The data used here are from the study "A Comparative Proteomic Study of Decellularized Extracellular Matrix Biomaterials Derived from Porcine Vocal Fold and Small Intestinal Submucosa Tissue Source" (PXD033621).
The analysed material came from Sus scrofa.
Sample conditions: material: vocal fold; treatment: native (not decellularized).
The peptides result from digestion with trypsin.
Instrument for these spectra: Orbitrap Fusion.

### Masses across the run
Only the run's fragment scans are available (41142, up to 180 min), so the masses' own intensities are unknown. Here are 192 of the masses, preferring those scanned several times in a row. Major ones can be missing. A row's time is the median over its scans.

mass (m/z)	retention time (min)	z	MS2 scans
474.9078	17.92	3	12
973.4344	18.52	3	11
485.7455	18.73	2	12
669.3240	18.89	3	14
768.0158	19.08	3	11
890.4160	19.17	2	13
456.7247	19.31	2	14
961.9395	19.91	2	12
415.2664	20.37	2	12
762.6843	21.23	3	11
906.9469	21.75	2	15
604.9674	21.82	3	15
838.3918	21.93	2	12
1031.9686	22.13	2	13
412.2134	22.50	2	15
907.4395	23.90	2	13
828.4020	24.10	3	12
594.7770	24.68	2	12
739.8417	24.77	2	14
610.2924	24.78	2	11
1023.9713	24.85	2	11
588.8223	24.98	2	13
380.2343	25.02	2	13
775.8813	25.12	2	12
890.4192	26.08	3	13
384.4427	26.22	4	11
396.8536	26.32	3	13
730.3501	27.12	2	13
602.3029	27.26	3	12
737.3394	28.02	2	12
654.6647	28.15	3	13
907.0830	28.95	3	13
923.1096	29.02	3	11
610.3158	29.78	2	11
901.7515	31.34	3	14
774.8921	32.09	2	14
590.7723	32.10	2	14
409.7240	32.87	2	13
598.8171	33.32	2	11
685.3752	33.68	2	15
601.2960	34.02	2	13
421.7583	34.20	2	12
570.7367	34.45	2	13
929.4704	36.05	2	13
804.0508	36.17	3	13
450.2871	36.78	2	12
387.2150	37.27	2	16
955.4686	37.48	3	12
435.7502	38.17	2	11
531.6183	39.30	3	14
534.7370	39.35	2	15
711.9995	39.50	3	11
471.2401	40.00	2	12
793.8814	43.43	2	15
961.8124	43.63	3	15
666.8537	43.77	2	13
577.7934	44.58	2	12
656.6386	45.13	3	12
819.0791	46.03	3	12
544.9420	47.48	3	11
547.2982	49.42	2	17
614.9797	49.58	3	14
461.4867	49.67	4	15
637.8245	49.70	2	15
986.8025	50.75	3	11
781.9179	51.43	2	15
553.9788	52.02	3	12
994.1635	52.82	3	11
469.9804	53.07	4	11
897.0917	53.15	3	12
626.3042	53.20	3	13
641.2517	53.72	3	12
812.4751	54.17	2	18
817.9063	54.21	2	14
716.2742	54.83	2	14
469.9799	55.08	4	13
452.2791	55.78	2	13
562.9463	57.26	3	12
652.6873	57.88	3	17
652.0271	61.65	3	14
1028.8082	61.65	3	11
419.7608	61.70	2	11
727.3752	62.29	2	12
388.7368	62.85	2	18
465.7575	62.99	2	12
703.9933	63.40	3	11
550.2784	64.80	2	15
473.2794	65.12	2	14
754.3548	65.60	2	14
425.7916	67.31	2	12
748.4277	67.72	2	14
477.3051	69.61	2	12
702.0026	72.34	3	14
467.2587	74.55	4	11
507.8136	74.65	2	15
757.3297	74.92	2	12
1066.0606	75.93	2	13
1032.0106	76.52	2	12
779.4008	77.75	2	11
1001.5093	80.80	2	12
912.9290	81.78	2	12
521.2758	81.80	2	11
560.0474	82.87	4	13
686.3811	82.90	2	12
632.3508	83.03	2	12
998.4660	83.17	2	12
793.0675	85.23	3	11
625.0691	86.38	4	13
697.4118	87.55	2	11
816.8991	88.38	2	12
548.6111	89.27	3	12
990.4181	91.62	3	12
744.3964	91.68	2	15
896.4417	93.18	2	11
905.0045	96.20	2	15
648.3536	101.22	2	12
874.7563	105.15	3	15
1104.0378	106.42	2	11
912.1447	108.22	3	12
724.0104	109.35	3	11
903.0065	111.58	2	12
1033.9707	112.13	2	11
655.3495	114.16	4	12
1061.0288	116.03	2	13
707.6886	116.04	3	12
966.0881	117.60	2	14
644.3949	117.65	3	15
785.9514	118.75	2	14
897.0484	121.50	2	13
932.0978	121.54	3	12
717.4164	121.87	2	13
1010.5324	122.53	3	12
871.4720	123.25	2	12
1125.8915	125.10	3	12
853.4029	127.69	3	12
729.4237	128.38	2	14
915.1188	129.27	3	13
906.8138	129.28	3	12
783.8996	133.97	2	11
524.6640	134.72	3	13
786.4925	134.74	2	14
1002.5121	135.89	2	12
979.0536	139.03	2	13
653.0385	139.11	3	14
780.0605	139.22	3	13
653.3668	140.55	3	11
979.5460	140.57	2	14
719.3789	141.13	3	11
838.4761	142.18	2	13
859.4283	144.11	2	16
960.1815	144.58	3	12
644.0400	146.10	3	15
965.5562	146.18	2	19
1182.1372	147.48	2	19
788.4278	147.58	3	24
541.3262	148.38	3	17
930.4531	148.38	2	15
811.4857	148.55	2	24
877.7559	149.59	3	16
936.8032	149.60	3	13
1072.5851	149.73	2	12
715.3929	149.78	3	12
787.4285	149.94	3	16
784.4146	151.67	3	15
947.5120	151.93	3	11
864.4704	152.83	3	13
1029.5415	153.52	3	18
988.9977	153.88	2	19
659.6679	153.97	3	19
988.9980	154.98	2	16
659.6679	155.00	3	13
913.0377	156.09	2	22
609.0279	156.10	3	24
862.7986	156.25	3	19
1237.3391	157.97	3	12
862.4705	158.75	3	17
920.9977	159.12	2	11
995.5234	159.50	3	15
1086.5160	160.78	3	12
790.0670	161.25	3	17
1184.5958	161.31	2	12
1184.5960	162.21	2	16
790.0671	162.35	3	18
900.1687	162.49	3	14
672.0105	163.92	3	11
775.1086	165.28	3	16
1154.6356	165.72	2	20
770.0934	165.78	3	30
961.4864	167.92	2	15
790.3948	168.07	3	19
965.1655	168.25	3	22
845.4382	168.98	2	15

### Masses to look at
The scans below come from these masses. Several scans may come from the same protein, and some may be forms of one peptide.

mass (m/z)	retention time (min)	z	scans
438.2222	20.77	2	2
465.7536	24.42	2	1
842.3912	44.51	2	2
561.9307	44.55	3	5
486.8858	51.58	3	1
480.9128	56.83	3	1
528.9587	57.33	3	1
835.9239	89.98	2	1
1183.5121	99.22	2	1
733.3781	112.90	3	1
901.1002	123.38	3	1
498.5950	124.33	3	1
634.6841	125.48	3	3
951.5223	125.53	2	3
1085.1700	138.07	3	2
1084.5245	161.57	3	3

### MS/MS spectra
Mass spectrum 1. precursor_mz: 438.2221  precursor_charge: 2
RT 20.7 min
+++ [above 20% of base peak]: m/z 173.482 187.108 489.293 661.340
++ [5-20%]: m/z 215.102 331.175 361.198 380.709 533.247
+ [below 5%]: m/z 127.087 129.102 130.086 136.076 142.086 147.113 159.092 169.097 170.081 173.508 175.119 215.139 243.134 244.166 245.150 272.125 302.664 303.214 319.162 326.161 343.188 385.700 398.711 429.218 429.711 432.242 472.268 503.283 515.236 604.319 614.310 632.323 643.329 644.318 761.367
Assignment: DVGDWRK
Match confidence: near certain
Next best: none
Source protein: Troponin I, cardiac muscle (TNNI2, Q4JH15)
Annotation:
a2+	187.108
y5+	661.340
y3+	489.293
y5++	331.175
y6++	380.709
b2+	215.102
y1-H2O+	129.102
y4+	604.319
y5-NH3+	644.318
y1+	147.113
internal-GDWR	515.236
precursor-NH3++	429.711
y5-H2O+	643.329
y4++	302.664
b3+	272.125
y3-NH3+	472.268
immonium W	159.092
y1-NH3+	130.086
precursor-H2O++	429.218
y2+	303.214
internal-WR	343.188
Probable co-eluting peptide: IEEALGDK (2+, m/z 437.73): b2+ 243.134, y3+ 319.162, y4+ 432.242, y5+ 503.283, y6+ 632.323, y7+ 761.367

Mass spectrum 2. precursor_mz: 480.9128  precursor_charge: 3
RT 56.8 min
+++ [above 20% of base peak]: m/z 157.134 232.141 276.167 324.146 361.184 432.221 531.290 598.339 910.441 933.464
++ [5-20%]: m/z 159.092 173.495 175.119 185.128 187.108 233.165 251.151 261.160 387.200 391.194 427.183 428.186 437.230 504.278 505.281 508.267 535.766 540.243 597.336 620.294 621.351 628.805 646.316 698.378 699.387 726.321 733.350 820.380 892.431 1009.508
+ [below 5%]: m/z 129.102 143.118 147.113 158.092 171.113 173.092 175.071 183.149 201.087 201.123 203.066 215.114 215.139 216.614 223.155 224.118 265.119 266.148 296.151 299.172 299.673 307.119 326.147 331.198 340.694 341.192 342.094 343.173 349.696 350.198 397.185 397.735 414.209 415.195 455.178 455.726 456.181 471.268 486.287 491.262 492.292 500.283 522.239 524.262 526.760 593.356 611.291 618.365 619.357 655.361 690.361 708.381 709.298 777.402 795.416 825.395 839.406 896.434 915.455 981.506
Assignment: ALWHLSSDVAEGR
Match confidence: near certain
Next best: none
Source protein: Glycogen debranching enzyme (A0A8D0I734)
Annotation:
y4+	432.221
b8+	910.441
y3+	361.184
y2+	232.141
a2+	157.134
y5+	531.290
internal-WH	324.146
y9+	933.464
b5+	621.351
y8+	820.380
y1+	175.119
b4+	508.267
internal-LWH	437.230
y6+	646.316
y10++	535.766
y11-NH3++	620.294
b2+	185.128
b8-H2O+	892.431
b9+	1009.508
y7+	733.350
y11++	628.805
immonium W	159.092
internal-HL	251.151
b6+	708.381
b8++	455.726
y4++	216.614
y2-NH3+	215.114
y3-H2O+	343.173
y1-NH3+	158.092
internal-AE-CO	173.092
internal-SS	175.071
a5+	593.356
internal-HL-CO	223.155
internal-WHLS	524.262
b7-H2O+	777.402
internal-AE	201.087
internal-LS	201.123
internal-SD	203.066
y5++	266.148
internal-VA	171.113
internal-WH-CO	296.151
y4-NH3+	415.195
internal-VA-CO	143.118
y9-H2O+	915.455
b7+	795.416
y10-H2O++	526.760
y4-H2O+	414.209

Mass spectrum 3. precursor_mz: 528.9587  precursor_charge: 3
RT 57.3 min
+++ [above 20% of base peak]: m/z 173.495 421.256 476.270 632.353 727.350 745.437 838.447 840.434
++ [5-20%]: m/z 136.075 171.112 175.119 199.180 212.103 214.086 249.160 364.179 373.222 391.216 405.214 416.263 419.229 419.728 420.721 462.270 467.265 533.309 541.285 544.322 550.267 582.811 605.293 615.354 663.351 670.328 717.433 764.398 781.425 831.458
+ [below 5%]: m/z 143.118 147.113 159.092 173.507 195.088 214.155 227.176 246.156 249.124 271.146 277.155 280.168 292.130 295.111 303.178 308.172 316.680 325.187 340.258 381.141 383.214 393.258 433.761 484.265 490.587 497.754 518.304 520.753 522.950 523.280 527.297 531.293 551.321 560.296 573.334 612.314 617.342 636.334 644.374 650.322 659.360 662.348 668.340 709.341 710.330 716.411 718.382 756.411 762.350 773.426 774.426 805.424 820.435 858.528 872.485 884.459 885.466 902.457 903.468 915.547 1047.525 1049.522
Assignment: HGLIPNLLGEGTHAR
Match confidence: near certain
Next best: none
Source protein: Glycogen debranching enzyme (A0A8D0I734)
Annotation:
y7+	727.350
b6+	632.353
b7+	745.437
b4+	421.256
y8+	840.434
y5+	541.285
y6+	670.328
y8++	420.721
y7++	364.179
b7++	373.222
internal-GL	171.112
internal-PN	212.103
y1+	175.119
internal-LI-CO	199.180
y11++	582.811
y7-H2O+	709.341
precursor-NH3+++	523.280
b3+	308.172
y7-NH3+	710.330
b6++	316.680
internal-GL-CO	143.118
b2+	195.088
internal-LI	227.176
y4+	484.265
y2+	246.156
y5++	271.146
internal-IPN	325.187
y3+	383.214
b8+	858.528
b5+	518.304
b9+	915.547
Probable co-eluting peptide: IYQIYEGTAQIQR (3+, m/z 528.28): b2+ 277.155, y2+ 303.178, b3+ 405.214, y3+ 416.263, y4+ 544.322, y5+ 615.354, y6+ 716.411, y7+ 773.426

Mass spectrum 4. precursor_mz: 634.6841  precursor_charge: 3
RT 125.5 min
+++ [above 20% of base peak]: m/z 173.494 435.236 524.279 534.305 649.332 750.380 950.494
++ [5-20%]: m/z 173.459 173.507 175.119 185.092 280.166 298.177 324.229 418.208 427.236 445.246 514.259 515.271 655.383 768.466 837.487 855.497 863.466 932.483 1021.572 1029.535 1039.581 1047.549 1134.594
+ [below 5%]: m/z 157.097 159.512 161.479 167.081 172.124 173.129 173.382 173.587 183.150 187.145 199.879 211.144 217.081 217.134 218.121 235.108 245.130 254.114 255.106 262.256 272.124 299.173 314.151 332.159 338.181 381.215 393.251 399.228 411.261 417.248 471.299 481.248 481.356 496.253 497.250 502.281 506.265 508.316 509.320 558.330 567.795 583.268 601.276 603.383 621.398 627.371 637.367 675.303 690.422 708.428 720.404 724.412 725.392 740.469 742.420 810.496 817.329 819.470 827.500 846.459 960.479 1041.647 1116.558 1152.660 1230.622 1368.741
Assignment: FPSLPLLSPSLTDVPYR
Match confidence: near certain
Next best: none
Source protein: Glycogen debranching enzyme (A0A8D0I734)
Annotation:
y6+	750.380
y4+	534.305
y3+	435.236
y5+	649.332
y8+	950.494
y9++	524.279
y9+	1047.549
b10-H2O+	1021.572
b6+	655.383
b7+	768.466
y7+	863.466
b8-H2O+	837.487
b8+	855.497
b10+	1039.581
y9-H2O++	515.271
y9-H2O+	1029.535
internal-PSL-H2O	280.166
internal-PS	185.092
internal-LPL	324.229
y10+	1134.594
b4+	445.246
y3-NH3+	418.208
y8-H2O+	932.483
b4-H2O+	427.236
y1+	175.119
internal-PSL	298.177
internal-SLPL	411.261
internal-PSLPLL	621.398
b3-H2O+	314.151
internal-PS-H2O	167.081
a7+	740.469
internal-PS-CO	157.097
internal-SPS-H2O	254.114
internal-LP	211.144
b3+	332.159
b11+	1152.660
y13-H2O++	720.404
b13+	1368.741
a8+	827.500
y10-H2O+	1116.558
a2+	217.134
internal-LP-CO	183.150
y10++	567.795
internal-TD	217.081
b2+	245.130
a4+	417.248
internal-PSLPL	508.316
y3++	218.121
internal-SPS	272.124
y2+	338.181
b6-H2O+	637.367

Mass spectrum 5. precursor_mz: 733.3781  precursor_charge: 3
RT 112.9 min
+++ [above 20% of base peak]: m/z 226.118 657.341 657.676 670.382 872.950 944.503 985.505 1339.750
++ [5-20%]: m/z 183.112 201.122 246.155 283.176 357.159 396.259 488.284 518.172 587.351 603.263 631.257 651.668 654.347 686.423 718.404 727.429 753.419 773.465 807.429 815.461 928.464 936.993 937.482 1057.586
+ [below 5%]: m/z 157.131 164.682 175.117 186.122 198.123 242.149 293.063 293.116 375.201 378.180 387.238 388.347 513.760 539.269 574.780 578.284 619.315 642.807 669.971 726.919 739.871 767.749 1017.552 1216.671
Assignment: EVPQMC(+58.01)IPGKIEEVVLEAR
Match confidence: near certain
Next best: none
Source protein: Glycogen debranching enzyme (A0A8D0I734)
Annotation:
y17+++ isotope	657.676
y17+++	657.341
y12++	670.382
y17++	985.505
internal-PQ	226.118
y15++	872.950
y8+	944.503
y12+	1339.750
a2+	201.122
internal-PQMC(+58.01)I	631.257
y14++	807.429
y7+	815.461
y9+	1057.586
internal-PQM	357.159
y6+	686.423
y4+	488.284
y5+	587.351
internal-PGK	283.176
y2+	246.155
y16-NH3++	928.464
internal-PQMC(+58.01)	518.172
internal-PGKIEE	654.347
y13-NH3++	718.404
internal-IPGK	396.259
y13++	726.919
internal-PQ-CO	198.123
y1+	175.117
y3+	375.201
internal-MC(+58.01)	293.063
internal-GK	186.122

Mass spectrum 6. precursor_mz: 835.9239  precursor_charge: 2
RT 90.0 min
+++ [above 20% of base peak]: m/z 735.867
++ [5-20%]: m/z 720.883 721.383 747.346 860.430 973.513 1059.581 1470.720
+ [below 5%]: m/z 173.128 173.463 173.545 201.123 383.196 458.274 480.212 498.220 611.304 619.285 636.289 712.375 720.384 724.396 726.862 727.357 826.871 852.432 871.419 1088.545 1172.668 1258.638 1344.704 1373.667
Assignment: TVPN(+0.98)GLDILQC(+58.01)PVSR
Match confidence: near certain
Next best: none
Source protein: Glycogen debranching enzyme (A0A8D0I734)
Annotation:
y13++	735.867
y7+	860.430
y6+	747.346
y8+	973.513
y13+	1470.720
a2+	173.128
internal-PN(+0.98)GLD	498.220
y9+	1088.545
y12+	1373.667
y5+	619.285
b2+	201.123
y13-NH3++	727.357
y4+	458.274
y13-H2O++	726.862
y11+	1258.638
internal-PN(+0.98)GLDI	611.304

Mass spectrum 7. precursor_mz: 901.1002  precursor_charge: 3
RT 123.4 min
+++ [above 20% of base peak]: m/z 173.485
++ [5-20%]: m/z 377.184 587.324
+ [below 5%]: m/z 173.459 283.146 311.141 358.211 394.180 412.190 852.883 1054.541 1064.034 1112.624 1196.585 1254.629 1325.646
Assignment: YFTYPFEEVSLAAEESMIHVPNK
Match confidence: very likely
Next best: none
Source protein: Glycogen debranching enzyme (A0A8D0I734)
Annotation:
y19++	1064.034
y3+	358.211
a2+	283.146
b2+	311.141
b3-H2O+	394.180
y9+	1054.541
b3+	412.190
y11+	1254.629

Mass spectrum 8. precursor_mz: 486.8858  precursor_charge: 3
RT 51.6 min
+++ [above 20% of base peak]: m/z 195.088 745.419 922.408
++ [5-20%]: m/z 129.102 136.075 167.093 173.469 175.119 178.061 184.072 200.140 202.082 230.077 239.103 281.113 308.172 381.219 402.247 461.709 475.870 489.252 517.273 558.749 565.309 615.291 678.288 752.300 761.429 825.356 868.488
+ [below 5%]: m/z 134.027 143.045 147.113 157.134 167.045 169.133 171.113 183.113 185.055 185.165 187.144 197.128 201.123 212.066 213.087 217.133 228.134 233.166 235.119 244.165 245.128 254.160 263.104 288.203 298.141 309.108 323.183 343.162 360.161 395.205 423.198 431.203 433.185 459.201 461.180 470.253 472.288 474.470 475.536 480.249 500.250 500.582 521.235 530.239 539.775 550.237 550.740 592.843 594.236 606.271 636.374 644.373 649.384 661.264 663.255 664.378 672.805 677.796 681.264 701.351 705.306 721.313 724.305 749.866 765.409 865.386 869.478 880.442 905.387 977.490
Assignment: NDLGHPFC(+58.01)DNLR
Match confidence: near certain
Next best: none
Source protein: Glycogen debranching enzyme (A0A8D0I734)
Annotation:
y7+	922.408
internal-GH	195.088
y5+	678.288
y9++	558.749
internal-NL-CO	200.140
y7++	461.709
y6+	825.356
internal-LGH	308.172
y3+	402.247
y4+	517.273
b2+	230.077
y10++	615.291
y1+	175.119
internal-GH-CO	167.093
a2+	202.082
y11++	672.805
y8-H2O++	521.235
y8++	530.239
y2+	288.203
internal-DLGH	423.198
internal-PF-CO	217.133
y4-NH3+	500.250
y7-NH3+	905.387
internal-NL	228.134
b2-H2O+	212.066
internal-PF	245.128
y5-NH3+	661.264
internal-HP	235.119
y9-NH3++ isotope	550.740
y9-NH3++	550.237
b3+	343.162
internal-LG	171.113

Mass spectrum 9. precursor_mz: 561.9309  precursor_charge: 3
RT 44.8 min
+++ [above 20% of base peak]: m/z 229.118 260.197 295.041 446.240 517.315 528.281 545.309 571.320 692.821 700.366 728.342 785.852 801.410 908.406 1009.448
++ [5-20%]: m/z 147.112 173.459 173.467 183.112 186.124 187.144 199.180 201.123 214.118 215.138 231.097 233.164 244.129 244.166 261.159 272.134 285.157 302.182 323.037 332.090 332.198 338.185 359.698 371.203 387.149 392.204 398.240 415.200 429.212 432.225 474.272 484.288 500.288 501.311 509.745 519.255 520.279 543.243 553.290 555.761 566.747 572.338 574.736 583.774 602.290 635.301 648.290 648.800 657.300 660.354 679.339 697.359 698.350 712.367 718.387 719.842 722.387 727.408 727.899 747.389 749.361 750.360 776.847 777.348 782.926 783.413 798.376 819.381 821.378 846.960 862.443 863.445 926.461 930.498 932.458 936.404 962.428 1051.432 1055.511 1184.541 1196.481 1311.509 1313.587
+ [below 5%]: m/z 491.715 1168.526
Assignment: IDAAEEEKYDMEIK
Match confidence: near certain
Next best: none
Source protein: Troponin I, cardiac muscle (TNNI2, Q4JH15)
Annotation:
y13++	785.852
y12++	728.342
b2+	229.118
y11++	692.821
y2+	260.197
y6+	798.376
a2+	201.123
y1+	147.112
y10++	657.300
y4+	520.279
y13-NH3++	777.348
y8+	1055.511
y9+	1184.541
y13-H2O++	776.847
y7+	926.461
y10-H2O++	648.290
y9-H2O++	583.774
y10+	1313.587
y5+	635.301
y8-H2O++	519.255
internal-DAAE	387.149
Probable co-eluting peptide: DKSPDFQLFSSSHGK (3+, m/z 560.60): b2+ 244.129, b5+ 543.243, y6+ 602.290, y7+ 749.361, y8+ 862.443

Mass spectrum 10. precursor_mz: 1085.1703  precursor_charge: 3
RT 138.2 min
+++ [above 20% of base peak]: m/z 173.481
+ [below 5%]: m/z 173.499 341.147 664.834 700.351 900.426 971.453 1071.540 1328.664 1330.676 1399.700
Assignment: ETQYVDDDFPTDFPAIAPFLADIDTSHGR
Match confidence: toss-up
Next best: none
Source protein: Nidogen-2 (NID2, A0A8D1KR58), if the peptide is right
Annotation:
y12+	1328.664
y13+	1399.700
y13++	700.351
b3-H2O+	341.147
y12++	664.834
y9+	971.453
y8+	900.426

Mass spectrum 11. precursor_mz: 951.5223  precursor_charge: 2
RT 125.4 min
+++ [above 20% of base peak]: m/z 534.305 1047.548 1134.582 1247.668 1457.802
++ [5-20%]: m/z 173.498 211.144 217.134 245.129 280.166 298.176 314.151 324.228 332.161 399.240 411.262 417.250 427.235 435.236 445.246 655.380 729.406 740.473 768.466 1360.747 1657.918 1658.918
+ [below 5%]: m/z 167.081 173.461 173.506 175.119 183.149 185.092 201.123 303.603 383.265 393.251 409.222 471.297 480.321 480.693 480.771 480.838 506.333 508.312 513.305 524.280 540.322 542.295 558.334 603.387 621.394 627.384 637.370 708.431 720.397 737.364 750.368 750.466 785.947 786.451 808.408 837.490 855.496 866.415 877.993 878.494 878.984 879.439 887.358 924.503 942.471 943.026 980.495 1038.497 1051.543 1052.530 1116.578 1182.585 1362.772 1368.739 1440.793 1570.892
The same neutral mass as scan 4, at another charge and at about the same time. Shared peaks include that scan's b8+, b13+, y1+, y3+, y4+, y9+, y9++ and y10+.
Assignment: FPSLPLLSPSLTDVPYR
Match confidence: near certain
Next best: none
Source protein: Glycogen debranching enzyme (A0A8D0I734)
Annotation:
y13+	1457.802
y10+	1134.582
y9+	1047.548
y4+	534.305
y11+	1247.668
a4+	417.250
b4-H2O+	427.235
b3+	332.161
b4+	445.246
b3-H2O+	314.151
y13++	729.406
internal-PSL-H2O	280.166
y3+	435.236
internal-PSL	298.176
internal-LPL	324.228
a2+	217.134
b2+	245.129
b7+	768.466
y15+ isotope	1658.918
y12+	1360.747
internal-LP	211.144
b6+	655.380
internal-SLPL	411.262
a7+	740.473
y15+	1657.918
internal-LP-CO	183.149
y14++ isotope	786.451
y14++	785.947
a6+	627.384
y16++ isotope	878.494
b13+	1368.739
internal-PS	185.092
b8+	855.496
b8-H2O+	837.490
b5+	542.295
y1+	175.119
internal-PSLPL	508.312
internal-PSLPLL	621.394
b6-H2O+	637.370
y16++	877.993
y14+	1570.892
y9++	524.280
y13-H2O++	720.397
y10-H2O+	1116.578
internal-PS-H2O	167.081
internal-SL	201.123

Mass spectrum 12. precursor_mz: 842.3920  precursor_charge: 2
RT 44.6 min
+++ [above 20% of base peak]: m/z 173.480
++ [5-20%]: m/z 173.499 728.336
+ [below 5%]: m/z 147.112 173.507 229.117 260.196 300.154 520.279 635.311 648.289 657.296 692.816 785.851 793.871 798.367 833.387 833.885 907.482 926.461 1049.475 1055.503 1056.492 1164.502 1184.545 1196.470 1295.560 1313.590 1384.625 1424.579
Same neutral mass as scan 9, at another charge and at about the same time. Recurring here: that scan's y7+, y8+, y9+, y10+, y10++, y11++, y12++ and y13++.
Assignment: IDAAEEEKYDMEIK
Match confidence: near certain
Next best: none
Source protein: Troponin I, cardiac muscle (TNNI2, Q4JH15)
Annotation:
y12++	728.336
y13++	785.851
y2+	260.196
y10+	1313.590
y8+	1055.503
b12+	1424.579
y9+	1184.545
b3+	300.154
y6+	798.367
b2+	229.117
y7+	926.461
y11++	692.816
y1+	147.112
y4+	520.279
b10+	1164.502
precursor-H2O++ isotope	833.885
precursor-H2O++	833.387
y10++	657.296
y11+	1384.625
y5+	635.311
b9+	1049.475

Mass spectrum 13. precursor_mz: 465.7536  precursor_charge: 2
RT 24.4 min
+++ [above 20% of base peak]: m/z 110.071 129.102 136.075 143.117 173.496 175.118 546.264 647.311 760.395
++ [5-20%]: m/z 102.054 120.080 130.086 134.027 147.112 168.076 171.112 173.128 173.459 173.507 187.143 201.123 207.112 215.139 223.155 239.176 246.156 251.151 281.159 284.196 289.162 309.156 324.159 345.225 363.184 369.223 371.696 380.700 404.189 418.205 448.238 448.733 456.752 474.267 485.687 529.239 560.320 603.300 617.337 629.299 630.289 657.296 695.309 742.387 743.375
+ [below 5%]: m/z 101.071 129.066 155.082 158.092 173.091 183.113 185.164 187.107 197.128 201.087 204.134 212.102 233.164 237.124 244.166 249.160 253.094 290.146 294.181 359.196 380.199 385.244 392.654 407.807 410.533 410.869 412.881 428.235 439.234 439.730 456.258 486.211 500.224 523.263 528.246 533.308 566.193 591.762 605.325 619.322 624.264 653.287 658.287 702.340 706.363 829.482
Assignment: GLLTQENR
Match confidence: near certain
Next best: none
Source protein: Glycogen debranching enzyme (A0A8D0I734)
Annotation:
y5+	647.311
a2+	143.117
y4+	546.264
y6+	760.395
y1+	175.118
b2+	171.112
y6-H2O++	371.696
y3+	418.205
y2+	289.162
internal-LT	215.139
internal-LT-CO	187.143
y5++	324.159
b3+	284.196
y6++	380.700
y6-H2O+	742.387
immonium E	102.054
precursor-H2O++	456.752
y4-NH3+	529.239
y5-H2O+	629.299
y6-NH3+	743.375
y5-NH3+	630.289
b4+	385.244
internal-LT-H2O	197.128
y4-H2O+	528.246
y1-NH3+	158.092
immonium Q	101.071
y7-H2O++	428.235

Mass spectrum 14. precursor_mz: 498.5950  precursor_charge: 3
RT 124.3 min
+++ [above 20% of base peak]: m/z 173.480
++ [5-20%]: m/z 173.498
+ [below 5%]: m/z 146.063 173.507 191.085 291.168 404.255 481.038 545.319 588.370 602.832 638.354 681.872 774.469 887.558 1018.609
Assignment: MSADAMLK(+58.01)ALLGSK
Match confidence: toss-up
Next best: none
Source protein: Troponin I, cardiac muscle (TNNI2, Q4JH15), if the peptide is right
Annotation:
y13++	681.872
y6+	588.370
y7+	774.469
y11++	602.832
y10++	545.319
y8+	887.558
y9+	1018.609
y12++	638.354
y3+	291.168
a2+	191.085
y4+	404.255

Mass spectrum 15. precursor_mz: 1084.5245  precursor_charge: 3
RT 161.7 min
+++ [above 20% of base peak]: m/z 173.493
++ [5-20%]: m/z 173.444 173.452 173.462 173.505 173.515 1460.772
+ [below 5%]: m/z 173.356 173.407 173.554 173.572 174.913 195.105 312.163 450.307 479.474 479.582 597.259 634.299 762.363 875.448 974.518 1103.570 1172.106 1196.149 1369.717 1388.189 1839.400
Assignment: MYPTDDSVPLSAGTLDQPLFEVIQEAMQR
Match confidence: very likely
Next best: none
Source protein: Glycogen debranching enzyme (A0A8D0I734)
Annotation:
y12+	1460.772
y7+	875.448
y21++	1172.106
y5+	634.299
y6+	762.363
y8+	974.518
y9+	1103.570

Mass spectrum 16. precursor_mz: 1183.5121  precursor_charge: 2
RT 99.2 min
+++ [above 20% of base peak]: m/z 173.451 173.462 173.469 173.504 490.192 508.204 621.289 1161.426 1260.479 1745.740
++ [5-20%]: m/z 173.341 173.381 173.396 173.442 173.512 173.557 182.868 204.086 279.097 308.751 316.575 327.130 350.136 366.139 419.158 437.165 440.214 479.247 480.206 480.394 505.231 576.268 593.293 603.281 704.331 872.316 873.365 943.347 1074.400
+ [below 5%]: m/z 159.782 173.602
Assignment: SAYDALPSSTIVSMAC(+58.01)C(+58.01)ASGSTK
Match confidence: very likely
Next best: none
Source protein: Glycogen debranching enzyme (A0A8D0I734)
Annotation:
y17+	1745.740
b5+	508.204
y11+	1161.426
b6+	621.289
y12+	1260.479
b5-H2O+	490.192
y17++	873.365
y9+	943.347
b6-H2O+	603.281
y8+	872.316
b4-H2O+	419.158
a6+	593.293
b4+	437.165
y10+	1074.400
internal-AYD	350.136
y5+	479.247
a5+	480.206
internal-YD	279.097

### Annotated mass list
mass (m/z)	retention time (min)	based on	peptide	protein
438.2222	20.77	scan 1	DVGDWRK	TNNI2
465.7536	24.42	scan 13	GLLTQENR	Glycogen debranching enzyme (A0A8D0I734)
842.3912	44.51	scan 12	IDAAEEEKYDMEIK	TNNI2
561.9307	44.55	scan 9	IDAAEEEKYDMEIK	TNNI2
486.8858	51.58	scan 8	NDLGHPFC(+58.01)DNLR	Glycogen debranching enzyme (A0A8D0I734)
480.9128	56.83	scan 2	ALWHLSSDVAEGR	Glycogen debranching enzyme (A0A8D0I734)
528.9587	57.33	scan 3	HGLIPNLLGEGTHAR	Glycogen debranching enzyme (A0A8D0I734)
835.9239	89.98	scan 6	TVPN(+0.98)GLDILQC(+58.01)PVSR	Glycogen debranching enzyme (A0A8D0I734)
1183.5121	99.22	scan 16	SAYDALPSSTIVSMAC(+58.01)C(+58.01)ASGSTK	Glycogen debranching enzyme (A0A8D0I734)
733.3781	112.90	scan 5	EVPQMC(+58.01)IPGKIEEVVLEAR	Glycogen debranching enzyme (A0A8D0I734)
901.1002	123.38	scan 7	YFTYPFEEVSLAAEESMIHVPNK	Glycogen debranching enzyme (A0A8D0I734)
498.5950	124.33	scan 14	MSADAMLK(+58.01)ALLGSK (only a guess)	TNNI2, if the peptide is right
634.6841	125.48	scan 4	FPSLPLLSPSLTDVPYR	Glycogen debranching enzyme (A0A8D0I734)
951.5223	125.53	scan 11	FPSLPLLSPSLTDVPYR	Glycogen debranching enzyme (A0A8D0I734)
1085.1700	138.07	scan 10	ETQYVDDDFPTDFPAIAPFLADIDTSHGR (uncertain)	NID2, if the peptide is right
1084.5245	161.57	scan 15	MYPTDDSVPLSAGTLDQPLFEVIQEAMQR	Glycogen debranching enzyme (A0A8D0I734)

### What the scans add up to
- Scans 1, 9 and 12: 2 peptides of Troponin I, cardiac muscle (TNNI2, Q4JH15). These scans cover residues 72-85 and 157-163 of its 182 residues. Scan 14 may belong here too.
- Scans 2, 3, 4, 5, 6, 7, 8, 11, 13, 15 and 16: 10 peptides of Glycogen debranching enzyme (A0A8D0I734). These scans cover residues 253-265, 315-322, 429-451, 636-658, 762-780, 950-961, 1053-1069, 1133-1147 and 1167-1210 of its 1532 residues.